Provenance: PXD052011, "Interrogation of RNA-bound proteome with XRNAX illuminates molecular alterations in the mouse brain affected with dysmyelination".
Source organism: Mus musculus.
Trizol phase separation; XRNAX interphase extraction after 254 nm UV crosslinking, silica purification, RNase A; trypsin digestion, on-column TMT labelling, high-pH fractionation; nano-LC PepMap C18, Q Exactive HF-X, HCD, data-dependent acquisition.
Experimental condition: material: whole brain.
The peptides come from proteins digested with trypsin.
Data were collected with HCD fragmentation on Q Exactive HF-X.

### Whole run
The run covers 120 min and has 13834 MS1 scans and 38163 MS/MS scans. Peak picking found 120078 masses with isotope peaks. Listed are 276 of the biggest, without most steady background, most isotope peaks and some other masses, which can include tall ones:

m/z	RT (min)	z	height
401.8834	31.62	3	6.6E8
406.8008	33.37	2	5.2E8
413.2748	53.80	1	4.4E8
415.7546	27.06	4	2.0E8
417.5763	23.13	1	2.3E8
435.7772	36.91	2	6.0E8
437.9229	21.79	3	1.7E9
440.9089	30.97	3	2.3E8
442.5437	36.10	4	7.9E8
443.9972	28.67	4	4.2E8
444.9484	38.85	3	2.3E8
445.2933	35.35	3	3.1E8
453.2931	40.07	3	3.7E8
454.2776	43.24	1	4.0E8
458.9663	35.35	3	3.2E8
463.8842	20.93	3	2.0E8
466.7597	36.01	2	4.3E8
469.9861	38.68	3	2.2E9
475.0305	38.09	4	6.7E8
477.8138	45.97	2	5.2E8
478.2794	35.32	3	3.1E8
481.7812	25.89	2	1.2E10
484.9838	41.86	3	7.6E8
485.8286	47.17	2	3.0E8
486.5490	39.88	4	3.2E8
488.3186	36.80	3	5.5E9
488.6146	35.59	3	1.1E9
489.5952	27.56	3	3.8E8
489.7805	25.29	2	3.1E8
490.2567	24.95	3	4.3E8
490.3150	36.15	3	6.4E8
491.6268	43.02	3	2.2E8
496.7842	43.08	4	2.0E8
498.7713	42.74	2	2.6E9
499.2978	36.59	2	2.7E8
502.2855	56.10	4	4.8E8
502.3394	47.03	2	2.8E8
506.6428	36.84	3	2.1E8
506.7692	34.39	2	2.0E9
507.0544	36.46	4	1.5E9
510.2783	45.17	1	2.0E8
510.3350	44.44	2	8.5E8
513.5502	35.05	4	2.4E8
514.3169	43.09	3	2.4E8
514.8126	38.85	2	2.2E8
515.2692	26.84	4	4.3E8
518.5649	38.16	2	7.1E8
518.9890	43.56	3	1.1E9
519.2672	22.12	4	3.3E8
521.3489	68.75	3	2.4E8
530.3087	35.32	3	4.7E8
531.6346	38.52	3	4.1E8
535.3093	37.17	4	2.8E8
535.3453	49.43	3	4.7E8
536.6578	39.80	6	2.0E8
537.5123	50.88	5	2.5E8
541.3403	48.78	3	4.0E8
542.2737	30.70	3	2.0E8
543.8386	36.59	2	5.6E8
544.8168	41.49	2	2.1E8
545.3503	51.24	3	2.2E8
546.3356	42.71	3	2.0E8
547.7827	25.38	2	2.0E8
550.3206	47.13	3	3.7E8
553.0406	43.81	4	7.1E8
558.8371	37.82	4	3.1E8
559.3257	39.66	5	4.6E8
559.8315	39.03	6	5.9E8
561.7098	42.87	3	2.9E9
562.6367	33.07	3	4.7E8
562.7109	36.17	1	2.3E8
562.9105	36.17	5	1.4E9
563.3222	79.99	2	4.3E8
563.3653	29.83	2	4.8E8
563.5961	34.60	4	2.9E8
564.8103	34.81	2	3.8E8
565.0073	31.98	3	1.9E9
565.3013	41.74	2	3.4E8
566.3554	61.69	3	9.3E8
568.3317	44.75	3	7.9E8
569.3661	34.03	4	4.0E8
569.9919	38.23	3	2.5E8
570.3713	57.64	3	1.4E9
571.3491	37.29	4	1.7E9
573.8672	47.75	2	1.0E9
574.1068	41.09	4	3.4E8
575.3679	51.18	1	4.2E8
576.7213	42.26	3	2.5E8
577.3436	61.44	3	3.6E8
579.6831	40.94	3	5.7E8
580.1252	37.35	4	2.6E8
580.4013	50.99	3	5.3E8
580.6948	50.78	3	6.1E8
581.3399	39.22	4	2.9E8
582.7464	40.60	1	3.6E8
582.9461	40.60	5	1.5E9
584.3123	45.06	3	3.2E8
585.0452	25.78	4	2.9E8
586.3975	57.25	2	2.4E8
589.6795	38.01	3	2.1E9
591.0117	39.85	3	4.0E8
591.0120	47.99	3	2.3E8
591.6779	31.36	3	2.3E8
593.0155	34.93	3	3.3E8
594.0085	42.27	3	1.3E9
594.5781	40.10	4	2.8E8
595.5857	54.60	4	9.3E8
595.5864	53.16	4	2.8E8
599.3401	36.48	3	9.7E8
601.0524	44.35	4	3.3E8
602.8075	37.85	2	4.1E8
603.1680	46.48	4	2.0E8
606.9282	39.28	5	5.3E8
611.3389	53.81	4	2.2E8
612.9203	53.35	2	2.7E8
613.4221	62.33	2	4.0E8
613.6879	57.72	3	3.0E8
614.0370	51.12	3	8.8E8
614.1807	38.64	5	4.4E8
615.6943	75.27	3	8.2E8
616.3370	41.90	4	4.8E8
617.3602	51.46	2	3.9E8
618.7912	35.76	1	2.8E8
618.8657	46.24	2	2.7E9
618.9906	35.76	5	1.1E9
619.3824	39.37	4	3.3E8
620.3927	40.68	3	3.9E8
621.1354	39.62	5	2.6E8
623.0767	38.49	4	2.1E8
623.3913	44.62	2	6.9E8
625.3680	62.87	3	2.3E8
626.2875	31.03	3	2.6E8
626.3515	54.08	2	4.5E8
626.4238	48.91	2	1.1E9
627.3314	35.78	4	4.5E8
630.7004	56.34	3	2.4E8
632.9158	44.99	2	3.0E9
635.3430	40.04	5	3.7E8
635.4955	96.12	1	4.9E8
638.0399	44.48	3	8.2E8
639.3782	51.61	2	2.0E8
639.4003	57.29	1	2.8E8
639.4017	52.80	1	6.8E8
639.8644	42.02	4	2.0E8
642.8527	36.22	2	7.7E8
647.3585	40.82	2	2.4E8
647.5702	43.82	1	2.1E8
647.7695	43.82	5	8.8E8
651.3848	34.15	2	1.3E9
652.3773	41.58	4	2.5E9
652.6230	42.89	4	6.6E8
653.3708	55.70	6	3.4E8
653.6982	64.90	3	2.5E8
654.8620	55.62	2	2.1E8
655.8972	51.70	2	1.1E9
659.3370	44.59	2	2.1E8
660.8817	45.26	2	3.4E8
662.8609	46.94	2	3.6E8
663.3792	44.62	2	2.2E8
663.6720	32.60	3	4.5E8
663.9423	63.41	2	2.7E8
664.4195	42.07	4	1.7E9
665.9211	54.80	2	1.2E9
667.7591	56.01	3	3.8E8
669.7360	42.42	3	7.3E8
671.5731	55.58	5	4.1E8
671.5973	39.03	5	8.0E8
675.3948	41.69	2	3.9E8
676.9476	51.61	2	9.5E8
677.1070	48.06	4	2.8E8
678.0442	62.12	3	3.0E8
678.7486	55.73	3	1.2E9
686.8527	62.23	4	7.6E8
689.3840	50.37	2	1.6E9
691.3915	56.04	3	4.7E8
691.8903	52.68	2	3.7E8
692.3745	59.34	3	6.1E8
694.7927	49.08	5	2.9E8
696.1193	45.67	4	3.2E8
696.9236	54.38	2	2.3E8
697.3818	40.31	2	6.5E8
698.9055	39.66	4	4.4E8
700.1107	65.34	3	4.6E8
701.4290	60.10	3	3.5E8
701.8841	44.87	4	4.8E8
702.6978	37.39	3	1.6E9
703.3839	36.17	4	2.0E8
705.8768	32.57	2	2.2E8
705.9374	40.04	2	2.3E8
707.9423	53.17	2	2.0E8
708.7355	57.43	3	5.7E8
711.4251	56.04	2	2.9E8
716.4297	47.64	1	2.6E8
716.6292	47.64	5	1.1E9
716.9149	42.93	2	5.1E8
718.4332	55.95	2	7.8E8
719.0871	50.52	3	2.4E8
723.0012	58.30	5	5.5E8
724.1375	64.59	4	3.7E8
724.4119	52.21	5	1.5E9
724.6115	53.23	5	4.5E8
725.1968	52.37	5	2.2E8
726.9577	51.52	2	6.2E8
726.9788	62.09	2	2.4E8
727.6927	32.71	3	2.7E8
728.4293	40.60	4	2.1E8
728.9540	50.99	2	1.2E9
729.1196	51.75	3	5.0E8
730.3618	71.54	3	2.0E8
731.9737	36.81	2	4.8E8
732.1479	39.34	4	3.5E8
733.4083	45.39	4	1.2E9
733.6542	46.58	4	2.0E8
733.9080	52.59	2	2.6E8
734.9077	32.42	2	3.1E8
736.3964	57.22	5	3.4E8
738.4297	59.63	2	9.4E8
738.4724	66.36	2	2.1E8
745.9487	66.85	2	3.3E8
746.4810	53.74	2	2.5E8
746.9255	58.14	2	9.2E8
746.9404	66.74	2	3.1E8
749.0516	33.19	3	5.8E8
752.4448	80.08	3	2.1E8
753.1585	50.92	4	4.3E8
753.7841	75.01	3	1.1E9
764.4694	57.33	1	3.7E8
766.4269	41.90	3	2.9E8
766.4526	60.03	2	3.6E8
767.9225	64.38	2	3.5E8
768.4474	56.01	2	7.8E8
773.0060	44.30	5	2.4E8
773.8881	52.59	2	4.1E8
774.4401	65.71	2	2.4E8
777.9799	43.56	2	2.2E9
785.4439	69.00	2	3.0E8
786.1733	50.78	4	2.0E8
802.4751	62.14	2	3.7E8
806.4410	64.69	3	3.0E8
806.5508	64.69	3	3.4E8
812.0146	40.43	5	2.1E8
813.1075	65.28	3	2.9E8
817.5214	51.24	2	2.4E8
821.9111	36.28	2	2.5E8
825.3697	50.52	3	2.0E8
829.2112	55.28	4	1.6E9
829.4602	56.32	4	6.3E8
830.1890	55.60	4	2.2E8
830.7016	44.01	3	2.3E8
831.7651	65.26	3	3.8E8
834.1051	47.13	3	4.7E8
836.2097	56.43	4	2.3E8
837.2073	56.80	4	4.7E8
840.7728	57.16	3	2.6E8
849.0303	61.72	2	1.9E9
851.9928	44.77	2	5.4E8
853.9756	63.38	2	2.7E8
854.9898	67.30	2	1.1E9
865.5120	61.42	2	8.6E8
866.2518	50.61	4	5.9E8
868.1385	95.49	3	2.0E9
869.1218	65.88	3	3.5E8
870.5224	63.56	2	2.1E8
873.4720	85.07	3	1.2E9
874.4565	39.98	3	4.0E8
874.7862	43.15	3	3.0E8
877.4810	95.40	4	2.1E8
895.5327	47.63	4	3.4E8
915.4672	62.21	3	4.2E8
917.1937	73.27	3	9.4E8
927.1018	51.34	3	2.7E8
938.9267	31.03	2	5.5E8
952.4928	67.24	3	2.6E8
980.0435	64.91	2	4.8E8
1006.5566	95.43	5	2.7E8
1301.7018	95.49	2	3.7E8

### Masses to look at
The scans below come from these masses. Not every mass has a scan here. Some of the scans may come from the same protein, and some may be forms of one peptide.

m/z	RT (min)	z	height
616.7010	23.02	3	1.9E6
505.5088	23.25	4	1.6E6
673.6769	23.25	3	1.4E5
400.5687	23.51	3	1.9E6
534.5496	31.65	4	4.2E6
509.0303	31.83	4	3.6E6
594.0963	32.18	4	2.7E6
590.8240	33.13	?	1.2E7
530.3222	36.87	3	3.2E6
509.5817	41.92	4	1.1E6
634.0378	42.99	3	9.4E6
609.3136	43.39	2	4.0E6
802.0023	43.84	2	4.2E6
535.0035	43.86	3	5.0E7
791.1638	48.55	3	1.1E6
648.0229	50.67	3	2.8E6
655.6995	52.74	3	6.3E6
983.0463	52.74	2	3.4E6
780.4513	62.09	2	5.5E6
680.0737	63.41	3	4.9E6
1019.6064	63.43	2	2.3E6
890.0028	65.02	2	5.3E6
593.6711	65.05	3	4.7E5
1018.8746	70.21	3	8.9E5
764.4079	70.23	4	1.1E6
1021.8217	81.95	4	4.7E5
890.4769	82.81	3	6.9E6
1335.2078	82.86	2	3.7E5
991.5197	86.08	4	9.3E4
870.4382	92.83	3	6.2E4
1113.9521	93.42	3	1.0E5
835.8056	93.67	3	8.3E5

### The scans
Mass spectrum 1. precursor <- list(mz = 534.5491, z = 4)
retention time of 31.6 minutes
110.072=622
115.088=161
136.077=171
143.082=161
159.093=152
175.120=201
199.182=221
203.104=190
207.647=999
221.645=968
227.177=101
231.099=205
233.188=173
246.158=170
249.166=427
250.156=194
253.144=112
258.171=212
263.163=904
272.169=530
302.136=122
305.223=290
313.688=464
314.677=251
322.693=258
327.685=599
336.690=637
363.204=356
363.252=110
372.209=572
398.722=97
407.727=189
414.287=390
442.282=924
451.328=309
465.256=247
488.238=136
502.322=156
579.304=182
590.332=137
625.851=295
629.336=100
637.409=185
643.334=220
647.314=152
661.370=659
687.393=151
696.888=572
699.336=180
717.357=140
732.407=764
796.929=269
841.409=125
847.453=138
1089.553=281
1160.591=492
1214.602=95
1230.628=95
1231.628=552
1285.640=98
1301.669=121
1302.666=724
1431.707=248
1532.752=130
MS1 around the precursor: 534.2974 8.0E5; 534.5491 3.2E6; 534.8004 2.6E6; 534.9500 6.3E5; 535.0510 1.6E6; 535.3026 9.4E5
Peak identities: 451.328 [y1] | 637.409 [y2] | 590.332 [y6++] | 625.851 [y7++] | 661.370 [y8++] | 696.888 [y9++] | 732.407 [y10++] | 796.929 [y11++] | 847.453 [y12++] | 442.282 [b1] | 221.645 [b1++] | 272.169 [b2++] | 336.690 [b3++] | 372.209 [b4++] | 407.727 [b5++] | 263.163 [b2-H2O++] | 327.685 [b3-H2O++] | 363.204 [b4-H2O++] | 398.722 [b5-H2O++] | 414.287 [a1] | 115.088 [internal AA-CO] | 143.082 [internal AA] | 203.104 [internal TE-CO] | 231.099 [internal TE] | 302.136 [internal TEA] | 110.072 [immonium H] | 159.093 [immonium W]
Best match: [TMTpro]-HTEAAAAQREEWK[TMTpro] (99%)

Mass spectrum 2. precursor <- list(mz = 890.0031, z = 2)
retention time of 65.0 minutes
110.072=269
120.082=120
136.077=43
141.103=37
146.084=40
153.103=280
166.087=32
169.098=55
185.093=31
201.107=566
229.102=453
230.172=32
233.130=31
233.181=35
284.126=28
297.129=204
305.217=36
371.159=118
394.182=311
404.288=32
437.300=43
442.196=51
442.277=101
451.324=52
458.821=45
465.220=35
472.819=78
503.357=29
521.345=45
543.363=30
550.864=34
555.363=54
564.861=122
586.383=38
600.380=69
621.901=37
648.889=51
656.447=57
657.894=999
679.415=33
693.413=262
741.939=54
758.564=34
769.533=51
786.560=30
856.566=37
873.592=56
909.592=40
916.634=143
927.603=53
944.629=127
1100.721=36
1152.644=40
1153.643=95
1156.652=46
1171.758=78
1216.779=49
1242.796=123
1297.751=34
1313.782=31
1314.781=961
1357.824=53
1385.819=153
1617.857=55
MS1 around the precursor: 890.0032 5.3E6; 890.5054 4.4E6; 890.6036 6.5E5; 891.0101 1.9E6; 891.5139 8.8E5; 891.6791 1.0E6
Peak identities: 166.087 [y1] | 297.129 [y2] | 394.182 [y3] | 465.220 [y4] | 786.560 [b4] | 873.592 [b5] | 944.629 [b6] | 521.345 [b7++] | 564.861 [b8++] | 600.380 [b9++] | 1314.781 [b10] | 657.894 [b10++] | 1385.819 [b11] | 693.413 [b11++] | 741.939 [b12++] | 543.363 [b2-NH3] | 656.447 [b3-NH3] | 769.533 [b4-NH3] | 856.566 [b5-NH3] | 927.603 [b6-NH3] | 1297.751 [b10-NH3] | 648.889 [b10-H2O++] | 758.564 [a4] | 916.634 [a6] | 1357.824 [a11] | 141.103 [internal AP-CO] | 169.098 [internal AP] | 185.093 [internal PS] | 201.107 [internal PM-CO] | 229.102 [internal PM] | 284.126 [internal DAP] | 371.159 [internal PSAD] | 442.196 [internal PSADA] | 120.082 [immonium F] | 305.217 [whole tag]
Best match: [TMTpro]-RVIISAPSADAPMF (99%)

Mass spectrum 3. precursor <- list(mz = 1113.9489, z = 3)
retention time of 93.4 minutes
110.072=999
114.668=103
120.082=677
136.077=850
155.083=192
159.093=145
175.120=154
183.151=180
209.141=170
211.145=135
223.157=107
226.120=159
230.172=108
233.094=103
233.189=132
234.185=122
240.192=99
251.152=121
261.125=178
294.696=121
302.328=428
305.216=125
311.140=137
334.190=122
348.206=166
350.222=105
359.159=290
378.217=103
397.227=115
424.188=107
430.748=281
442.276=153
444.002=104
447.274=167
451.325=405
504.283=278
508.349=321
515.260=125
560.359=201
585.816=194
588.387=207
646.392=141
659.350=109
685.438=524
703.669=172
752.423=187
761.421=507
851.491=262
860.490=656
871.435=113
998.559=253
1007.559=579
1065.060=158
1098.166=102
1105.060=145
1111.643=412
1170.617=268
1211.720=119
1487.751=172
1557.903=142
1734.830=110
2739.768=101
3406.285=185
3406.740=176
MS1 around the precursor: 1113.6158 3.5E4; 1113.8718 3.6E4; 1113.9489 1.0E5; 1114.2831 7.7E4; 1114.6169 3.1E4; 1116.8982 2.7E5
Peak identities: 451.325 [y1] | 508.349 [y2] | 752.423 [y4] | 851.491 [y5] | 998.559 [y6] | 1111.643 [y7] | 1557.903 [y11] | 646.392 [b3] | 761.421 [b4] | 860.490 [b5] | 1007.559 [b6] | 1170.617 [b7] | 1065.060 [b15++] | 1487.751 [b10-H2O] | 183.151 [internal PL-CO] | 211.145 [internal PL] | 223.157 [internal LH-CO] | 251.152 [internal LH] | 261.125 [internal YP] | 311.140 [internal FY] | 348.206 [internal PLH] | 350.222 [internal LHV] | 447.274 [internal PLHV] | 560.359 [internal PLHVL] | 110.072 [immonium H] | 120.082 [immonium F] | 136.077 [immonium Y] | 305.216 [whole tag]
Best match: [TMTpro]-NNIDVFYFSTLYPLHVLFVEDGK[TMTpro] selected as M+1 (99%)

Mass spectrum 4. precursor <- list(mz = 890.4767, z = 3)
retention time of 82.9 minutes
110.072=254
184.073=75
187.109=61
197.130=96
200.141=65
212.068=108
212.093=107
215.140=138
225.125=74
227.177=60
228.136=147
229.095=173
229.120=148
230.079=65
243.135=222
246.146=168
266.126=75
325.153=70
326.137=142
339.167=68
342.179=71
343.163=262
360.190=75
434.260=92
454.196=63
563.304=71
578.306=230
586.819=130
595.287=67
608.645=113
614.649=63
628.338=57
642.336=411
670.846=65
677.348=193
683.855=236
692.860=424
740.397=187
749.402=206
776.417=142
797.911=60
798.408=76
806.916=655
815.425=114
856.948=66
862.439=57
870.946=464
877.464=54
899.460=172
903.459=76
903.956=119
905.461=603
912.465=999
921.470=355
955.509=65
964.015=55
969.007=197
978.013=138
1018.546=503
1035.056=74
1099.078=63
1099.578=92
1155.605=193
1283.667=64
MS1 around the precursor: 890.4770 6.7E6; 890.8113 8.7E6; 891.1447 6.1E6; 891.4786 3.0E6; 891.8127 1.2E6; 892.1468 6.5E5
Peak identities: 246.146 [y2] | 360.190 [y3] | 434.260 [b1] | 563.304 [b2] | 677.348 [b3] | 776.417 [b4] | 905.461 [b5] | 1018.546 [b6] | 1155.605 [b7] | 578.306 [b7++] | 1283.667 [b8] | 642.336 [b8++] | 692.860 [b9++] | 749.402 [b10++] | 806.916 [b11++] | 870.946 [b12++] | 921.470 [b13++] | 978.013 [b14++] | 1099.078 [b16++] | 228.136 [y2-H2O] | 229.120 [y2-NH3] | 342.179 [y3-H2O] | 343.163 [y3-NH3] | 683.855 [b9-H2O++] | 740.397 [b10-H2O++] | 797.911 [b11-H2O++] | 798.408 [b11-NH3++] | 862.439 [b12-NH3++] | 912.465 [b13-H2O++] | 969.007 [b14-H2O++] | 877.464 [a5] | 197.130 [internal TL-H2O] | 215.140 [internal TL] | 225.125 [internal EI-H2O] | 227.177 [internal LL] | 229.095 [internal NN] | 243.135 [internal EI] | 266.126 [internal HQ] | 110.072 [immonium H] | 1099.578 [b16++ iso1]
Best match: [TMTpro]-EENVEIHQTLDQTLLELNNL (99%)

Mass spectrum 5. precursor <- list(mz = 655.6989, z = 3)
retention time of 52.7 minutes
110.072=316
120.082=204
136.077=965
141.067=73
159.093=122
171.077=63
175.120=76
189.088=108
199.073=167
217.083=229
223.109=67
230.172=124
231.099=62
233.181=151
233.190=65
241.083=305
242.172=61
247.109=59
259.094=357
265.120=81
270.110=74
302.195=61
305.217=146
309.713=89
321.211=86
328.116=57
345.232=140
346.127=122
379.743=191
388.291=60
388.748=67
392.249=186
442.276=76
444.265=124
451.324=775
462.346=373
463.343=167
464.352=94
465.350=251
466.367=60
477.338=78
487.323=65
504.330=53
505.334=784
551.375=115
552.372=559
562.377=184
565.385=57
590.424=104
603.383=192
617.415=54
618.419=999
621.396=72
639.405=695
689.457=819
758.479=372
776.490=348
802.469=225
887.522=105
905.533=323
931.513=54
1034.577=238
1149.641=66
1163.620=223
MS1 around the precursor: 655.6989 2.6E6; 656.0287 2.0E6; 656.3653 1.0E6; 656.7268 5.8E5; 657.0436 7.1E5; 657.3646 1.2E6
Peak identities: 451.324 [y1] | 552.372 [y2] | 639.405 [y3] | 802.469 [y4] | 931.513 [y5] | 392.249 [b1] | 505.334 [b2] | 618.419 [b3] | 689.457 [b4] | 776.490 [b5] | 905.533 [b6] | 1034.577 [b7] | 1163.620 [b8] | 621.396 [y3-H2O] | 487.323 [b2-H2O] | 758.479 [b5-H2O] | 887.522 [b6-H2O] | 477.338 [a2] | 590.424 [a3] | 171.077 [internal ST-H2O] | 189.088 [internal ST] | 199.073 [internal SE-H2O] | 217.083 [internal SE] | 231.099 [internal EE-CO] | 241.083 [internal EE-H2O] | 259.094 [internal EE] | 328.116 [internal SEE-H2O] | 346.127 [internal SEE] | 136.077 [immonium Y] | 305.217 [whole tag]
Best match: [TMTpro]-SLIASEEEYSTK[TMTpro] (99%)

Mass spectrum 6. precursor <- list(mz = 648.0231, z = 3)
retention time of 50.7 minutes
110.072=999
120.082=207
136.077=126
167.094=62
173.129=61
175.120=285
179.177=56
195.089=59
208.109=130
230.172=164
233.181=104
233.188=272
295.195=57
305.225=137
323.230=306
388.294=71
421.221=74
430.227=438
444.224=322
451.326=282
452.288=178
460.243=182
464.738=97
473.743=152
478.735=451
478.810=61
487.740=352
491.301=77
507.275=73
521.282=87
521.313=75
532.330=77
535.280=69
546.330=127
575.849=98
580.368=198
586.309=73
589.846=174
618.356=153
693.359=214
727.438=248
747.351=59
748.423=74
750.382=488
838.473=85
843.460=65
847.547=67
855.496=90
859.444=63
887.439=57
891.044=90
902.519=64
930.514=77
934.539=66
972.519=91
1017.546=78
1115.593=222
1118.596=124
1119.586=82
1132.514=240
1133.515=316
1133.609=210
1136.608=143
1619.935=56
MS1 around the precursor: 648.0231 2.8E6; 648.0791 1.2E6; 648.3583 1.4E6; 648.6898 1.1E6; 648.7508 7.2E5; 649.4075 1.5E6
Peak identities: 451.326 [y1] | 580.368 [y2] | 727.438 [y3] | 855.496 [y4] | 491.301 [b1] | 693.359 [b3] | 750.382 [b4] | 887.439 [b5] | 444.224 [b5++] | 487.740 [b6++] | 838.473 [y4-NH3] | 478.735 [b6-H2O++] | 535.280 [b7-H2O++] | 859.444 [a5] | 167.094 [internal GH-CO] | 195.089 [internal GH] | 110.072 [immonium H] | 120.082 [immonium F]
Best match: [TMTpro]-WSDGHSLQFEK[TMTpro] (99%)

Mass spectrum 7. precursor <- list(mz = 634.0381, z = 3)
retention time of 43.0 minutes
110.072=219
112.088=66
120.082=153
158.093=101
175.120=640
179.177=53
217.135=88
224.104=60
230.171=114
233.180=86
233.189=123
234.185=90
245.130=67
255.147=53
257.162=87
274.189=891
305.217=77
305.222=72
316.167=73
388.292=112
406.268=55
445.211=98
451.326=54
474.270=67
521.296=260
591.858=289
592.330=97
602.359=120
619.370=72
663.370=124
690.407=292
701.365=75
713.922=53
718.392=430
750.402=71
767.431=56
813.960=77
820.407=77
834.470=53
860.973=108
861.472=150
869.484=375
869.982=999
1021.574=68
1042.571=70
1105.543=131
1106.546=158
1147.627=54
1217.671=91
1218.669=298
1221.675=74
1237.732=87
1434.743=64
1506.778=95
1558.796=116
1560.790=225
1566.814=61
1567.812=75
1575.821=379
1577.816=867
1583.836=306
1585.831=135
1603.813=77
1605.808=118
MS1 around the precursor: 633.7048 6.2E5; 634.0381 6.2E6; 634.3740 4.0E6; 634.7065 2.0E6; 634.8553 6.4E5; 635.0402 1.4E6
Peak identities: 175.120 [y1] | 274.189 [y2] | 474.270 [y4] | 718.392 [y6] | 1237.732 [y8] | 619.370 [y8++] | 690.407 [y10++] | 406.268 [b1] | 521.296 [b2] | 592.330 [b3] | 663.370 [b4] | 750.402 [b5] | 591.858 [b6++] | 713.922 [b8++] | 813.960 [b10++] | 158.093 [y1-NH3] | 257.162 [y2-NH3] | 701.365 [y6-NH3] | 316.167 [internal PFA] | 445.211 [internal PFAE] | 112.088 [immonium R-NH3] | 120.082 [immonium F] | 305.217 [whole tag]
Best match: [TMTpro]-TDAASK[TMTpro]PFAEVR (99%)

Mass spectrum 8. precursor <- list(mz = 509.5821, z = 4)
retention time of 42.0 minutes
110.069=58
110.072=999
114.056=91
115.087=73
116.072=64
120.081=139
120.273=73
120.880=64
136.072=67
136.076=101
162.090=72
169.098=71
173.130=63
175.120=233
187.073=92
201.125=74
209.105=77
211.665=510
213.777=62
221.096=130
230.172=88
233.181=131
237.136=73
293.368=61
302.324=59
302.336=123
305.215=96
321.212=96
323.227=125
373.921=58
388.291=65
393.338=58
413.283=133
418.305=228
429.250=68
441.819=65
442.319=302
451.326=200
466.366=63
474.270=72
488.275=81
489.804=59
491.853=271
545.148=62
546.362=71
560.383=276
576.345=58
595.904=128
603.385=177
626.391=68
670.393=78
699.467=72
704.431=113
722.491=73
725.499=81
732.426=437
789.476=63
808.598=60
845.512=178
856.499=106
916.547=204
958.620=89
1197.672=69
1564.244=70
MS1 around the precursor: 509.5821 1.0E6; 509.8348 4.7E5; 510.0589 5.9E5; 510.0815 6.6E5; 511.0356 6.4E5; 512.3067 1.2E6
Peak identities: 451.326 [y1] | 442.319 [y2++] | 491.853 [y3++] | 560.383 [y4++] | 373.921 [y4+++] | 595.904 [y5++] | 418.305 [b1] | 546.362 [b2] | 603.385 [b3] | 732.426 [b4] | 845.512 [b5] | 916.547 [b6] | 704.431 [a4] | 187.073 [internal GE] | 209.105 [internal AH] | 237.136 [internal HV] | 110.072 [immonium H] | 305.215 [whole tag]
Best match: [TMTpro]-LQGEIAHVK[TMTpro]K[TMTpro] (99%)

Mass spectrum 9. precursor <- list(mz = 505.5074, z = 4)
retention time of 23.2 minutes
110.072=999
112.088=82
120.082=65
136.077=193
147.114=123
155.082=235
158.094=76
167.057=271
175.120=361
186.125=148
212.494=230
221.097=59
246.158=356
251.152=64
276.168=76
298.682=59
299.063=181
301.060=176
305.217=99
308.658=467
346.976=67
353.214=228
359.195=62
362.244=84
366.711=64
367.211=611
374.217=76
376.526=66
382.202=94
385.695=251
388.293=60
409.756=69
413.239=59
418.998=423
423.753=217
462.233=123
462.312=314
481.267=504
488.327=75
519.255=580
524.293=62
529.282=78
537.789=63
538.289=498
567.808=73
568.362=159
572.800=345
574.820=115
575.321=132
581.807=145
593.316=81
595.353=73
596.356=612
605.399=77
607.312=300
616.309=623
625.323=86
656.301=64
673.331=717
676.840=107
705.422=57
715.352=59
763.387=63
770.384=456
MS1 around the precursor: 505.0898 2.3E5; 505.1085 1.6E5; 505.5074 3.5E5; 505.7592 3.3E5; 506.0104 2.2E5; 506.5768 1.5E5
Peak identities: 175.120 [y1] | 246.158 [y2] | 462.233 [y4] | 519.255 [y5] | 616.309 [y6] | 308.658 [y6++] | 673.331 [y7] | 770.384 [y8] | 385.695 [y8++] | 362.244 [b1] | 596.356 [b3] | 298.682 [b3++] | 367.211 [b4++] | 423.753 [b5++] | 481.267 [b6++] | 538.289 [b7++] | 359.195 [b7+++] | 581.807 [b8++] | 625.323 [b9++] | 158.094 [y1-NH3] | 656.301 [y7-NH3] | 529.282 [b7-H2O++] | 572.800 [b8-H2O++] | 568.362 [a3] | 155.082 [internal PG] | 251.152 [internal HL] | 110.072 [immonium H] | 112.088 [immonium R-NH3] | 305.217 [whole tag]
Best match: [TMTpro]-GPHHLDNSSPGPGSEAR (99%)

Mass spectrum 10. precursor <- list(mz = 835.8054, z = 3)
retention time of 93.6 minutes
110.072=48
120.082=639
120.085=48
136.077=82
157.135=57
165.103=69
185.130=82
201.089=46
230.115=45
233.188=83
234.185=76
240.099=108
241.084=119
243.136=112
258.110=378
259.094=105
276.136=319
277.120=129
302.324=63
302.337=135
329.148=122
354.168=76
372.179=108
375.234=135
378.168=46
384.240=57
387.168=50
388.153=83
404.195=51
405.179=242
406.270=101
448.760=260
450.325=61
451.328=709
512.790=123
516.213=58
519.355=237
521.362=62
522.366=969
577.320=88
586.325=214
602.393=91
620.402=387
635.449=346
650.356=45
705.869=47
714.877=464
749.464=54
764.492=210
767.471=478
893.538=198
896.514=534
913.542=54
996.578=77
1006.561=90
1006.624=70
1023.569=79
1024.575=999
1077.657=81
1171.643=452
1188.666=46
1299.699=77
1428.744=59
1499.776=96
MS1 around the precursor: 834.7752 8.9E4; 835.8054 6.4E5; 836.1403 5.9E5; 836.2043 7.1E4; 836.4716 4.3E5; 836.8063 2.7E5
Peak identities: 451.328 [y1] | 522.366 [y2] | 635.449 [y3] | 764.492 [y4] | 893.538 [y5] | 1006.624 [y6] | 1077.657 [y7] | 406.270 [b1] | 519.355 [b2] | 620.402 [b3] | 767.471 [b4] | 896.514 [b5] | 1024.575 [b6] | 1171.643 [b7] | 1299.699 [b8] | 1428.744 [b9] | 1499.776 [b10] | 602.393 [b3-H2O] | 749.464 [b4-H2O] | 1006.561 [b6-H2O] | 996.578 [a6] | 157.135 [internal AL-CO] | 185.130 [internal AL] | 201.089 [internal EA] | 230.115 [internal EQ-CO] | 240.099 [internal EQ-H2O] | 241.084 [internal EE-H2O] | 243.136 [internal LE] | 258.110 [internal EQ] | 259.094 [internal EE] | 276.136 [internal QF] | 277.120 [internal FE] | 329.148 [internal QEA] | 354.168 [internal LEE-H2O] | 372.179 [internal LEE] | 378.168 [internal TFE] | 387.168 [internal FEQ-H2O] | 404.195 [internal QFQ] | 405.179 [internal FEQ] | 120.082 [immonium F]
Best match: [TMTpro]-TITFEQFQEALEELAK[TMTpro] (99%)

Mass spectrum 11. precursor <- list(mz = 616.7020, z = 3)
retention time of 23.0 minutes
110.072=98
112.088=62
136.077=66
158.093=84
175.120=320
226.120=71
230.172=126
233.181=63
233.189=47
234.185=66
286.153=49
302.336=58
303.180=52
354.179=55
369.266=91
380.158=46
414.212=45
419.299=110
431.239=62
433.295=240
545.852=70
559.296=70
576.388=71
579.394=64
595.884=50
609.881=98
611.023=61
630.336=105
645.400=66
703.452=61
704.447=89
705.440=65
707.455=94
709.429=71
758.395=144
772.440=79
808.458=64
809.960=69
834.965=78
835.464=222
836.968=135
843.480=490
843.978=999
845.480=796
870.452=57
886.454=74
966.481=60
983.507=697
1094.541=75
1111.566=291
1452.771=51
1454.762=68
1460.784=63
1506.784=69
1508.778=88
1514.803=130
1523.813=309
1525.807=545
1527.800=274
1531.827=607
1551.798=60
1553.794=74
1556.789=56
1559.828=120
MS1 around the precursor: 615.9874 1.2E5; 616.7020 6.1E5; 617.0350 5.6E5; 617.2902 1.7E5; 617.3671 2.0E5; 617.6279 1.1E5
Peak identities: 175.120 [y1] | 303.180 [y2] | 431.239 [y3] | 559.296 [y4] | 630.336 [y5] | 758.395 [y6] | 886.454 [y7] | 983.507 [y8] | 1111.566 [y9] | 369.266 [b1++] | 433.295 [b2++] | 545.852 [b4++] | 609.881 [b5++] | 645.400 [b6++] | 709.429 [b7++] | 158.093 [y1-NH3] | 286.153 [y2-NH3] | 414.212 [y3-NH3] | 966.481 [y8-NH3] | 1094.541 [y9-NH3] | 611.023 [prec-NH3+++] | 354.179 [internal QPQ] | 112.088 [immonium R-NH3]
Best match: [TMTpro]-K[TMTpro]QPQQAQQQR (99%)

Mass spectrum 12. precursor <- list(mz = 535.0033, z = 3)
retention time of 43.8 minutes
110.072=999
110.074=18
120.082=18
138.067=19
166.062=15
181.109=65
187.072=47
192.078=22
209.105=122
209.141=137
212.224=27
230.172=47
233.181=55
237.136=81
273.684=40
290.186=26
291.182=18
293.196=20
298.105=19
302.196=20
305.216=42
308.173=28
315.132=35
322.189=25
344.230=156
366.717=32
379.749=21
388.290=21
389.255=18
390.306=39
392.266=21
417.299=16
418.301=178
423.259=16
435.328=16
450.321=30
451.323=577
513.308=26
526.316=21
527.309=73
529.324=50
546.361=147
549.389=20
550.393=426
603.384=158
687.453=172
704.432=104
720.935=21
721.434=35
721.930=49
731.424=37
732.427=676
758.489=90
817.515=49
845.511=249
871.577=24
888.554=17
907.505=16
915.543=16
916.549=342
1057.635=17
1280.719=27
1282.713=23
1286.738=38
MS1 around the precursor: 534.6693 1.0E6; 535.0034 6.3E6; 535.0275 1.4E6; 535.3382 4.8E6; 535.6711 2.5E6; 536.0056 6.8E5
Relative to scan 8, this peptide measures about 432.31 Da lighter. The peaks in common include scan 8's b1, b2, b3, b4, b5, b6 and y1. Shifted by that mass, divided by the ion's charge: that scan's y4++ to 344.230 (y3++ here), y5++ to 379.749 (y4++ here).
Peak identities: 451.323 [y1] | 550.393 [y2] | 687.453 [y3] | 344.230 [y3++] | 758.489 [y4] | 379.749 [y4++] | 871.577 [y5] | 1057.635 [y7] | 529.324 [y7++] | 418.301 [b1] | 546.361 [b2] | 603.384 [b3] | 732.427 [b4] | 845.511 [b5] | 916.549 [b6] | 527.309 [b7++] | 390.306 [a1] | 704.432 [a4] | 817.515 [a5] | 888.554 [a6] | 181.109 [internal AH-CO] | 187.072 [internal GE] | 209.105 [internal AH] | 209.141 [internal HV-CO] | 237.136 [internal HV] | 308.173 [internal AHV] | 315.132 [internal QGE] | 322.189 [internal IAH] | 110.072 [immonium H] | 305.216 [whole tag]
Best match: [TMTpro]-LQGEIAHVK[TMTpro] (99%)

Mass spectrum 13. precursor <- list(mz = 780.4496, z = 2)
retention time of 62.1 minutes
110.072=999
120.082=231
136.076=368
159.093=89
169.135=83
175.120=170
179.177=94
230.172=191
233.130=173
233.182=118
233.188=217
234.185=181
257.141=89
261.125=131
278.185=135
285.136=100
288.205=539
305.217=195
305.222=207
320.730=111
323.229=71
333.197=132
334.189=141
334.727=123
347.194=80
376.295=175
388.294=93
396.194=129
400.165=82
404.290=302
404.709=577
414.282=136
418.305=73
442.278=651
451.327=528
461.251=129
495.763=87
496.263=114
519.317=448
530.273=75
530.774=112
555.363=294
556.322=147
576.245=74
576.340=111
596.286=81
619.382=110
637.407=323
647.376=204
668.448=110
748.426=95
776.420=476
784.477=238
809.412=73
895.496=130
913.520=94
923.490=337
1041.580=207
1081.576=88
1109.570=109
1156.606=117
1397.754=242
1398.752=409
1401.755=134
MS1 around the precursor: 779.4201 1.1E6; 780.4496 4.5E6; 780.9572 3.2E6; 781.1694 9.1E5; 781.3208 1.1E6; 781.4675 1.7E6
Peak identities: 451.327 [y1] | 637.407 [y2] | 784.477 [y3] | 913.520 [y4] | 1041.580 [y6] | 1156.606 [y7] | 404.290 [b1] | 519.317 [b2] | 576.340 [b3] | 647.376 [b4] | 776.420 [b5] | 923.490 [b6] | 1109.570 [b7] | 376.295 [a1] | 619.382 [a4] | 748.426 [a5] | 895.496 [a6] | 1081.576 [a7] | 120.082 [immonium F] | 159.093 [immonium W] | 305.217 [whole tag]
Best match: [TMTpro]-VDGAEFWK[TMTpro] (99%)

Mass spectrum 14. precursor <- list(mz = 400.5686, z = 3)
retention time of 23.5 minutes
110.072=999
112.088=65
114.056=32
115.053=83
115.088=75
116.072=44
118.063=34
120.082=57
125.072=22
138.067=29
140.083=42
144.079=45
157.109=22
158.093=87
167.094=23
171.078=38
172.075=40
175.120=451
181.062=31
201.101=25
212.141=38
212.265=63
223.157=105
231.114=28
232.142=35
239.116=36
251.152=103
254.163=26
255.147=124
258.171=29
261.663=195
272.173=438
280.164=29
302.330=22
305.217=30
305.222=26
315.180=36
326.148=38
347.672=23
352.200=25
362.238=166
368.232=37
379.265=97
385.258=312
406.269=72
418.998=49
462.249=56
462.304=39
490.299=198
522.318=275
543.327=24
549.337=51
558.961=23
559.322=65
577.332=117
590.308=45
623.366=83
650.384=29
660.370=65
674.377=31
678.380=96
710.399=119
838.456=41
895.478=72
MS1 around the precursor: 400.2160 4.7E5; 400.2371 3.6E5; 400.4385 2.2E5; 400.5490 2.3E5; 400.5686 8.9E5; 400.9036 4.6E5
Peak identities: 175.120 [y1] | 272.173 [y2] | 385.258 [y3] | 522.318 [y4] | 261.663 [y4++] | 623.366 [y5] | 710.399 [y6] | 838.456 [y7] | 362.238 [b1] | 490.299 [b2] | 577.332 [b3] | 678.380 [b4] | 157.109 [y1-H2O] | 158.093 [y1-NH3] | 254.163 [y2-H2O] | 255.147 [y2-NH3] | 368.232 [y3-NH3] | 559.322 [b3-H2O] | 660.370 [b4-H2O] | 462.304 [a2] | 549.337 [a3] | 650.384 [a4] | 223.157 [internal HL-CO] | 239.116 [internal TH] | 251.152 [internal HL] | 326.148 [internal STH] | 352.200 [internal THL] | 110.072 [immonium H] | 112.088 [immonium R-NH3] | 305.217 [whole tag]
Best match: [TMTpro]-GQSTHLPR (99%)

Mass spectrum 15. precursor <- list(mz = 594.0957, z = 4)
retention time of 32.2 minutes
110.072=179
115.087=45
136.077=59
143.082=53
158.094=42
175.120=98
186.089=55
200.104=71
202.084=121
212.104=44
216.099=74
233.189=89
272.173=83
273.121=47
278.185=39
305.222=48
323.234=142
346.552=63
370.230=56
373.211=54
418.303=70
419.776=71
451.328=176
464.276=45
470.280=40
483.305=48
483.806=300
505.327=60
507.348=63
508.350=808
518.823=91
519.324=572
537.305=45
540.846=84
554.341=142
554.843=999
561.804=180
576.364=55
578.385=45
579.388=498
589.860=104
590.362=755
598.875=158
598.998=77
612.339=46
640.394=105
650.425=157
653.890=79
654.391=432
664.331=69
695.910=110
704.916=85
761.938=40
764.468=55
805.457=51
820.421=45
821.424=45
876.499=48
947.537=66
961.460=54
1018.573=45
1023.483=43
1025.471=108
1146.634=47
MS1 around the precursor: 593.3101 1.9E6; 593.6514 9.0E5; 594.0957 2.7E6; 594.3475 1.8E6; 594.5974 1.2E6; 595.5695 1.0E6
Peak identities: 175.120 [y1] | 664.331 [y5] | 418.303 [b1] | 554.843 [b4++] | 590.362 [b5++] | 158.094 [y1-NH3]
Best match: [TMTpro]-LEK[TMTpro]EALESSLFDVQR selected as M+1 (25%)

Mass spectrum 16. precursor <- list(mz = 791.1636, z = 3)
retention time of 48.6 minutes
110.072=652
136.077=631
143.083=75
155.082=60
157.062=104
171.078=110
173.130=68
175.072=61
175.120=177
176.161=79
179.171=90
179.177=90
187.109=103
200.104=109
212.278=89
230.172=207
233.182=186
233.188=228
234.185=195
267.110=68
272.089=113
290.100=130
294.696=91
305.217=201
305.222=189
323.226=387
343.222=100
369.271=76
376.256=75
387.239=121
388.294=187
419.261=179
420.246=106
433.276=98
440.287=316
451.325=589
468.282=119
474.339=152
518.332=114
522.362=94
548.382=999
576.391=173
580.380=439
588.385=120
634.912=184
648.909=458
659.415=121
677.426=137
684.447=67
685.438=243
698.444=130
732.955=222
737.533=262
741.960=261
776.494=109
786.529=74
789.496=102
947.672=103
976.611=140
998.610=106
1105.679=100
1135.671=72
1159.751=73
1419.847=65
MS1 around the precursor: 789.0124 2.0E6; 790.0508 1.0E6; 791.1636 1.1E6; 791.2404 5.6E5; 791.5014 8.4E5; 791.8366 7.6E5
Peak identities: 451.325 [y1] | 548.382 [y2] | 677.426 [y3] | 776.494 [y4] | 976.611 [y6] | 737.533 [b1] | 369.271 [b1++] | 947.672 [b3] | 474.339 [b3++] | 1159.751 [b5] | 580.380 [b5++] | 648.909 [b6++] | 698.444 [b7++] | 741.960 [b8++] | 659.415 [y3-H2O] | 732.955 [b8-H2O++] | 789.496 [b9-H2O++] | 187.109 [internal VS] | 110.072 [immonium H] | 305.217 [whole tag]
Best match: [TMTpro]-K[TMTpro]PLPDHVSIVEPK[TMTpro] (99%)

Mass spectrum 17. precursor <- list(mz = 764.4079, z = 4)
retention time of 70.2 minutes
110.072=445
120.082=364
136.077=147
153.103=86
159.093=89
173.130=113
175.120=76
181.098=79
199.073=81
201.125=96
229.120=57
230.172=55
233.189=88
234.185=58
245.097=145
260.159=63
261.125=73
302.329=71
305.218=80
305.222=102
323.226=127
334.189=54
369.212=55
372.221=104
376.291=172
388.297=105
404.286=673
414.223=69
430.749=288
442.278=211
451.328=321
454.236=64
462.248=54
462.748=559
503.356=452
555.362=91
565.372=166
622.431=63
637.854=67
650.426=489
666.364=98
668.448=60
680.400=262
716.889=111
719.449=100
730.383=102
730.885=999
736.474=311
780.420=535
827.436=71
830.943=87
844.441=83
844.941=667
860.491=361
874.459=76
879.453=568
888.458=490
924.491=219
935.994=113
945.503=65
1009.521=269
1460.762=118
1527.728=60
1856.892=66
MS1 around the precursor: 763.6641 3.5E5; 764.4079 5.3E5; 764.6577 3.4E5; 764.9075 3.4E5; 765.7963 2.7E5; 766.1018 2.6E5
Peak identities: 451.328 [y1] | 565.372 [y2] | 680.400 [y3] | 827.436 [y4] | 414.223 [y4++] | 924.491 [y5] | 462.748 [y5++] | 637.854 [b8++] | 666.364 [b9++] | 1460.762 [b10] | 730.885 [b10++] | 780.420 [b11++] | 844.941 [b12++] | 888.458 [b13++] | 1009.521 [b15++] | 860.491 [y5-CH4SO] | 430.749 [y5-CH4SO++] | 454.236 [y5-NH3++] | 879.453 [b13-H2O++] | 935.994 [b14-H2O++] | 173.130 [internal SI-CO] | 201.125 [internal SI] | 229.120 [internal EV] | 245.097 [internal PM[Oxidation]] | 120.082 [immonium F] | 136.077 [immonium Y] | 305.218 [whole tag]
Best match: [TMTpro]-IREYFGGFGEVESIELPM[Oxidation]DNK[TMTpro] (99%)

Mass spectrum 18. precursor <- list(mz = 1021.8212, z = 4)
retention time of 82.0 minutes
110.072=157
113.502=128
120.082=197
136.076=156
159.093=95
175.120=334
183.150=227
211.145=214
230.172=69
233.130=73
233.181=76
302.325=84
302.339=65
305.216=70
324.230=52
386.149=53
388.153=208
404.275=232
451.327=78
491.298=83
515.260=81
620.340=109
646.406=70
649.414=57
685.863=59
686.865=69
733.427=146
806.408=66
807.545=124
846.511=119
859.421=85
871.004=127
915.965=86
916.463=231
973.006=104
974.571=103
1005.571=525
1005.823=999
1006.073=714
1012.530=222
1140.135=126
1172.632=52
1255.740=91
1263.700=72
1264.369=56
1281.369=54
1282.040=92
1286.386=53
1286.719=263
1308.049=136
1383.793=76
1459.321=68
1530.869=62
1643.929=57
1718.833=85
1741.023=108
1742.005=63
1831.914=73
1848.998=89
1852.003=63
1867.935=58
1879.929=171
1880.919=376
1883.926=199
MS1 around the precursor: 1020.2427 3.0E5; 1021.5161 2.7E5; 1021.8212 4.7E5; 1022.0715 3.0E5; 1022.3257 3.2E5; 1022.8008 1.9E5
Peak identities: 175.120 [y1] | 807.545 [y4] | 404.275 [y4++] | 1255.740 [y8] | 1383.793 [y9] | 1530.869 [y10] | 1741.023 [y12] | 871.004 [y12++] | 491.298 [b1] | 620.340 [b2] | 733.427 [b3] | 846.511 [b4] | 974.571 [b5] | 1172.632 [b17++] | 1005.823 [prec-CH4SO++++] | 120.082 [immonium F] | 136.076 [immonium Y] | 159.093 [immonium W] | 305.216 [whole tag] | 1006.073 [prec-CH4SO++++ iso1]
Best match: [TMTpro]-WELLQQM[Oxidation]N[Deamidated]VGTRPINLEPIFQGYIDSLK[TMTpro]R (20%); or [TMTpro]-WELLQQM[Oxidation]NVGTRPIN[Deamidated]LEPIFQGYIDSLK[TMTpro]R (15%); or [TMTpro]-WELLQQ[Deamidated]M[Oxidation]NVGTRPINLEPIFQGYIDSLK[TMTpro]R (5%)
The site of the modification is ambiguous.

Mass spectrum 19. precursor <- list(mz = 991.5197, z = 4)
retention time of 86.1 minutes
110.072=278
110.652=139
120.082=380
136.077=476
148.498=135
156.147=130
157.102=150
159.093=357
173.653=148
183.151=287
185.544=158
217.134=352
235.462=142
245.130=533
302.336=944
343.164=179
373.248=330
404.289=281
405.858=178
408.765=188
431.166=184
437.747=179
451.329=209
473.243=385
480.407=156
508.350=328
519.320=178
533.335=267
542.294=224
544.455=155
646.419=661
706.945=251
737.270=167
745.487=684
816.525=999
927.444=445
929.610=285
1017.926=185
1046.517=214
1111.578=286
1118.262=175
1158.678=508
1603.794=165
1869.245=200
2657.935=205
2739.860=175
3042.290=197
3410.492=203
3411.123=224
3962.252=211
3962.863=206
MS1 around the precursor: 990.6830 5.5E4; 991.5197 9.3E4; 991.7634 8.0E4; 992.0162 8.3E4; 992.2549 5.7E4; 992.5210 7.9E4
Peak identities: 451.329 [y1] | 508.350 [y2] | 1111.578 [y7] | 404.289 [b1] | 533.335 [b2] | 646.419 [b3] | 745.487 [b4] | 816.525 [b5] | 929.610 [b6] | 1158.678 [b8] | 343.164 [internal IND] | 473.243 [internal DPFI] | 110.072 [immonium H] | 120.082 [immonium F] | 136.077 [immonium Y]
Best match: [TMTpro]-VEIVAINDPFIDLNYM[Oxidation]VYM[Oxidation]FQYDSTHGK[TMTpro] (90%)

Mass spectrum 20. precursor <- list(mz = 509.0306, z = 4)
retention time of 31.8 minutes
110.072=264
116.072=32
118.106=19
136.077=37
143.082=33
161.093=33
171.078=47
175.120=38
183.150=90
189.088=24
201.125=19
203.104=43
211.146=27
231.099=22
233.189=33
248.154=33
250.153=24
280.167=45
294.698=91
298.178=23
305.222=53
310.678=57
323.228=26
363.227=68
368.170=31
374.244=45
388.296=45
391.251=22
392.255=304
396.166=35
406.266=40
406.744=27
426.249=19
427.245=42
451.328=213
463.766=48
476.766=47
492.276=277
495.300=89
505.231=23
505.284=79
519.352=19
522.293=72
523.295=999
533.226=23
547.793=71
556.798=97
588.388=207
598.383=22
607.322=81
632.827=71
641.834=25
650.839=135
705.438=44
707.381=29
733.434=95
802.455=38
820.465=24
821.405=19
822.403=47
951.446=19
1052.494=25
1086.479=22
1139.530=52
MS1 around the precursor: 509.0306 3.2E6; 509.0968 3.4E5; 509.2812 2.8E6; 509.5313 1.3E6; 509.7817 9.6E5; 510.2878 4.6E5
Peak identities: 451.328 [y1] | 588.388 [y2] | 294.698 [y2++] | 363.227 [y3++] | 406.744 [y4++] | 463.766 [y6++] | 492.276 [y7++] | 556.798 [y8++] | 607.322 [y9++] | 650.839 [y10++] | 707.381 [y11++] | 392.255 [b1] | 523.295 [b2] | 733.434 [b4] | 820.465 [b5] | 426.249 [y5-H2O++] | 547.793 [y8-H2O++] | 641.834 [y10-H2O++] | 505.284 [b2-H2O] | 802.455 [b5-H2O] | 495.300 [a2] | 705.438 [a4] | 161.093 [internal ST-CO] | 171.078 [internal ST-H2O] | 183.150 [internal PL-CO] | 189.088 [internal ST] | 201.125 [internal LS] | 203.104 [internal TE-CO] | 211.146 [internal PL] | 231.099 [internal TE] | 280.167 [internal PLS-H2O] | 298.178 [internal PLS] | 110.072 [immonium H]
Best match: [TMTpro]-SMPLSTEGGGSHHK[TMTpro] (99%)

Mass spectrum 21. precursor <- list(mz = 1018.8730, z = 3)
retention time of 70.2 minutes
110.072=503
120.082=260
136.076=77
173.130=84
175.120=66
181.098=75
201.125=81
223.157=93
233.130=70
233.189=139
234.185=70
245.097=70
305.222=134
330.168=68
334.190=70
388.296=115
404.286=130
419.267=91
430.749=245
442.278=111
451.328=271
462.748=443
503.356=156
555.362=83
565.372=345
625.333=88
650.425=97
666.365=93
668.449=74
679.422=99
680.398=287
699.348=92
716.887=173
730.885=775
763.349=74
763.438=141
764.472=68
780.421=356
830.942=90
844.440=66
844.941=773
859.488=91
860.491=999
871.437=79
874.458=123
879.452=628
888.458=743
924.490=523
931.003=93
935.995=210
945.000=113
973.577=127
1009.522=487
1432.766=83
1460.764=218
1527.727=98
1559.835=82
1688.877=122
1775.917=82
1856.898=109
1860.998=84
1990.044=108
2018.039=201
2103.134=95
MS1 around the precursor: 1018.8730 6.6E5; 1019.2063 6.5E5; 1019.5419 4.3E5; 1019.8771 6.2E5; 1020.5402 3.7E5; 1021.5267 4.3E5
The same neutral mass as scan 17, at another charge and at about the same time. The peaks in common include scan 17's b12++, b13++, b15++, y1, y2, y3, y5 and y5++.
Peak identities: 451.328 [y1] | 565.372 [y2] | 680.398 [y3] | 924.490 [y5] | 462.748 [y5++] | 666.365 [b9++] | 1460.764 [b10] | 730.885 [b10++] | 1559.835 [b11] | 780.421 [b11++] | 1688.877 [b12] | 844.941 [b12++] | 1775.917 [b13] | 888.458 [b13++] | 945.000 [b14++] | 2018.039 [b15] | 1009.522 [b15++] | 763.438 [y4-CH4SO] | 860.491 [y5-CH4SO] | 430.749 [y5-CH4SO++] | 973.577 [y6-CH4SO] | 879.452 [b13-H2O++] | 935.995 [b14-H2O++] | 1432.766 [a10] | 1990.044 [a15] | 173.130 [internal SI-CO] | 201.125 [internal SI] | 245.097 [internal PM[Oxidation]] | 330.168 [internal ESI] | 120.082 [immonium F] | 136.076 [immonium Y]
Best match: [TMTpro]-IREYFGGFGEVESIELPM[Oxidation]DNK[TMTpro] (99%)

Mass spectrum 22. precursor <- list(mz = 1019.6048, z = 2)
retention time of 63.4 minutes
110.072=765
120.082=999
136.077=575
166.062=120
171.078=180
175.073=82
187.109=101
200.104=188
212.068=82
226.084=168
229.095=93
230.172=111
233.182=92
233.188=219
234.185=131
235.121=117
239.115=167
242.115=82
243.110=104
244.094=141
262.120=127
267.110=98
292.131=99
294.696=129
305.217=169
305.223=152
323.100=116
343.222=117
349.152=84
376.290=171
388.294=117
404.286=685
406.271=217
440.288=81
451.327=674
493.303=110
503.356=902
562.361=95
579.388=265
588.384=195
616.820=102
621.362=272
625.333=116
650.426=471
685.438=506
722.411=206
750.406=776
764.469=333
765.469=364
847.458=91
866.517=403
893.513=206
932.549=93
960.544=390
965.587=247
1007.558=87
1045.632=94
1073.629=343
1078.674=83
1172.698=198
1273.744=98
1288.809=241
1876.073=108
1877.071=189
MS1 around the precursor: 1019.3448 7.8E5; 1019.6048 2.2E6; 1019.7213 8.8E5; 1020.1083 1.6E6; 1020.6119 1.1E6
Peak identities: 451.327 [y1] | 579.388 [y2] | 765.469 [y3] | 866.517 [y4] | 965.587 [y5] | 1078.674 [y6] | 1288.809 [y8] | 406.271 [b1] | 493.303 [b2] | 621.362 [b3] | 750.406 [b4] | 847.458 [b5] | 960.544 [b6] | 1073.629 [b7] | 1172.698 [b8] | 1273.744 [b9] | 562.361 [y2-NH3] | 722.411 [a4] | 932.549 [a6] | 1045.632 [a7] | 305.217 [whole tag]
Best match: [TMTpro]-TSQEPLIVTWQK[TMTpro] (99%)

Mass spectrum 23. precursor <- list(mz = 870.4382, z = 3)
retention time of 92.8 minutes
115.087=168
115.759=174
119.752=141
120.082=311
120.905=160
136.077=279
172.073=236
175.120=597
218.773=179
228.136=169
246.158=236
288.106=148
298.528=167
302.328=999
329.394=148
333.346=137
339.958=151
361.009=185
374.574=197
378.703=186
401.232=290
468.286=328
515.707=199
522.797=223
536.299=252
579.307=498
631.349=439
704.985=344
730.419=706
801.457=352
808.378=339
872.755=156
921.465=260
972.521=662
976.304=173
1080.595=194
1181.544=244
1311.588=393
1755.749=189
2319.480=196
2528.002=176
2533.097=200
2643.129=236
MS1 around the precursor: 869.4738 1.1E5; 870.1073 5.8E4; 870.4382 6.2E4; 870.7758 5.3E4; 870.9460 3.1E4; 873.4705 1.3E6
Peak identities: 175.120 [y1] | 246.158 [y2] | 579.307 [y4] | 808.378 [y6] | 921.465 [y7] | 1181.544 [y9] | 468.286 [b1] | 631.349 [b2] | 730.419 [b3] | 801.457 [b4] | 972.521 [b6] | 172.073 [internal GN] | 228.136 [internal NL] | 120.082 [immonium F] | 136.077 [immonium Y]
Best match: [TMTpro]-YYVAGNVNLEEMLNDFWAR selected as M+1 (55%); or [TMTpro]-YYVAGNVN[Deamidated]LEEMLNDFWAR (40%)
Either deamidation, or the instrument picked a heavier isotope.

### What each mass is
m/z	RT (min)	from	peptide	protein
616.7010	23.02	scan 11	[TMTpro]-K[TMTpro]QPQQAQQQR	Chd1
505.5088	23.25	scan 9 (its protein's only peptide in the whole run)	[TMTpro]-GPHHLDNSSPGPGSEAR	Atxn2l (rests on one peptide)
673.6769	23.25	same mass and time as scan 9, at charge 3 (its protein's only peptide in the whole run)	[TMTpro]-GPHHLDNSSPGPGSEAR	Atxn2l (rests on one peptide)
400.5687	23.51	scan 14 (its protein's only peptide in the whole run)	[TMTpro]-GQSTHLPR	Inf2 (rests on one peptide)
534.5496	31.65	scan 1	[TMTpro]-HTEAAAAQREEWK[TMTpro]	Hnrnpd
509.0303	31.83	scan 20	[TMTpro]-SMPLSTEGGGSHHK[TMTpro]	Hnrnpll
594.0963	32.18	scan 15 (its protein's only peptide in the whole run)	[TMTpro]-LEK[TMTpro]EALESSLFDVQR selected as M+1 (only a guess)	Crocc, if the peptide is right (rests on one peptide)
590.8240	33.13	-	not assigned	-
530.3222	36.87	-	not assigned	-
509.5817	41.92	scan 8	[TMTpro]-LQGEIAHVK[TMTpro]K[TMTpro]	KRT2 of Homo sapiens (or a close relative), a contaminant
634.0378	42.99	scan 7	[TMTpro]-TDAASK[TMTpro]PFAEVR	Ppig
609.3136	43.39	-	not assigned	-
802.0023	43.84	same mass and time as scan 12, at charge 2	[TMTpro]-LQGEIAHVK[TMTpro]	KRT2 of Homo sapiens (or a close relative), a contaminant
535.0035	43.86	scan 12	[TMTpro]-LQGEIAHVK[TMTpro]	KRT2 of Homo sapiens (or a close relative), a contaminant
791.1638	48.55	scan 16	[TMTpro]-K[TMTpro]PLPDHVSIVEPK[TMTpro]	Rps3
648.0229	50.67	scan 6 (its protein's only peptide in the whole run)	[TMTpro]-WSDGHSLQFEK[TMTpro]	Acan (rests on one peptide)
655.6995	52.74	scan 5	[TMTpro]-SLIASEEEYSTK[TMTpro]	Tpm2
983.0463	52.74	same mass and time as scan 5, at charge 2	[TMTpro]-SLIASEEEYSTK[TMTpro]	Tpm2
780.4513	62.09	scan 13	[TMTpro]-VDGAEFWK[TMTpro]	Chd1
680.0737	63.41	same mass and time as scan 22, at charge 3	[TMTpro]-TSQEPLIVTWQK[TMTpro]	Cd200
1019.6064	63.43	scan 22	[TMTpro]-TSQEPLIVTWQK[TMTpro]	Cd200
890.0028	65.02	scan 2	[TMTpro]-RVIISAPSADAPMF	Gapdh
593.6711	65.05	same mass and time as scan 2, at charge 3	[TMTpro]-RVIISAPSADAPMF	Gapdh
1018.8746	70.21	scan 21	[TMTpro]-IREYFGGFGEVESIELPM[Oxidation]DNK[TMTpro]	Hnrnpd
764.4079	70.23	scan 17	[TMTpro]-IREYFGGFGEVESIELPM[Oxidation]DNK[TMTpro]	Hnrnpd
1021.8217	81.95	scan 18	[TMTpro]-WELLQQM[Oxidation]N[Deamidated]VGTRPINLEPIFQGYIDSLK[TMTpro]R (only a guess)	KRT2 of Homo sapiens (or a close relative), a contaminant, if the peptide is right
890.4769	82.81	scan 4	[TMTpro]-EENVEIHQTLDQTLLELNNL	Tpm2
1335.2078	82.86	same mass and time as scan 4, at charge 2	[TMTpro]-EENVEIHQTLDQTLLELNNL	Tpm2
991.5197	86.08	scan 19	[TMTpro]-VEIVAINDPFIDLNYM[Oxidation]VYM[Oxidation]FQYDSTHGK[TMTpro]	Gapdh
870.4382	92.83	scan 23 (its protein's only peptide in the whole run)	[TMTpro]-YYVAGNVNLEEMLNDFWAR selected as M+1 (uncertain)	Gpc4 (rests on one peptide)
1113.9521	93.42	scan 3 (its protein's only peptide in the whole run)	[TMTpro]-NNIDVFYFSTLYPLHVLFVEDGK[TMTpro] selected as M+1	Ap1b1 (rests on one peptide)
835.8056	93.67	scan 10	[TMTpro]-TITFEQFQEALEELAK[TMTpro]	Tppp

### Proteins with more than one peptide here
- Scans 1, 17 and 21: 2 peptides of Heterogeneous nuclear ribonucleoprotein D0 (Hnrnpd, Q60668). These scans cover residues 86-98 and 198-218 of its 355 residues.
- Scans 2 and 19: 2 peptides of Glyceraldehyde-3-phosphate dehydrogenase (Gapdh, P16858). These scans cover residues 26-53 and 116-129 of its 333 residues.
- Scans 4 and 5: 2 peptides of Isoform 2 of Tropomyosin beta chain (Tpm2, P58774-2). These scans cover residues 206-217 and 265-284 of its 284 residues.
- Scans 8 and 12: 2 peptides of Keratin, type II cytoskeletal 2 epidermal (KRT2, P35908, Homo sapiens), a common contaminant. These scans cover residues 406-415 of its 639 residues. Scan 18 may belong here too.
- Scans 11 and 13: 2 peptides of Chromodomain-helicase-DNA-binding protein 1 (Chd1, P40201). These scans cover residues 81-88 and 104-113 of its 1711 residues.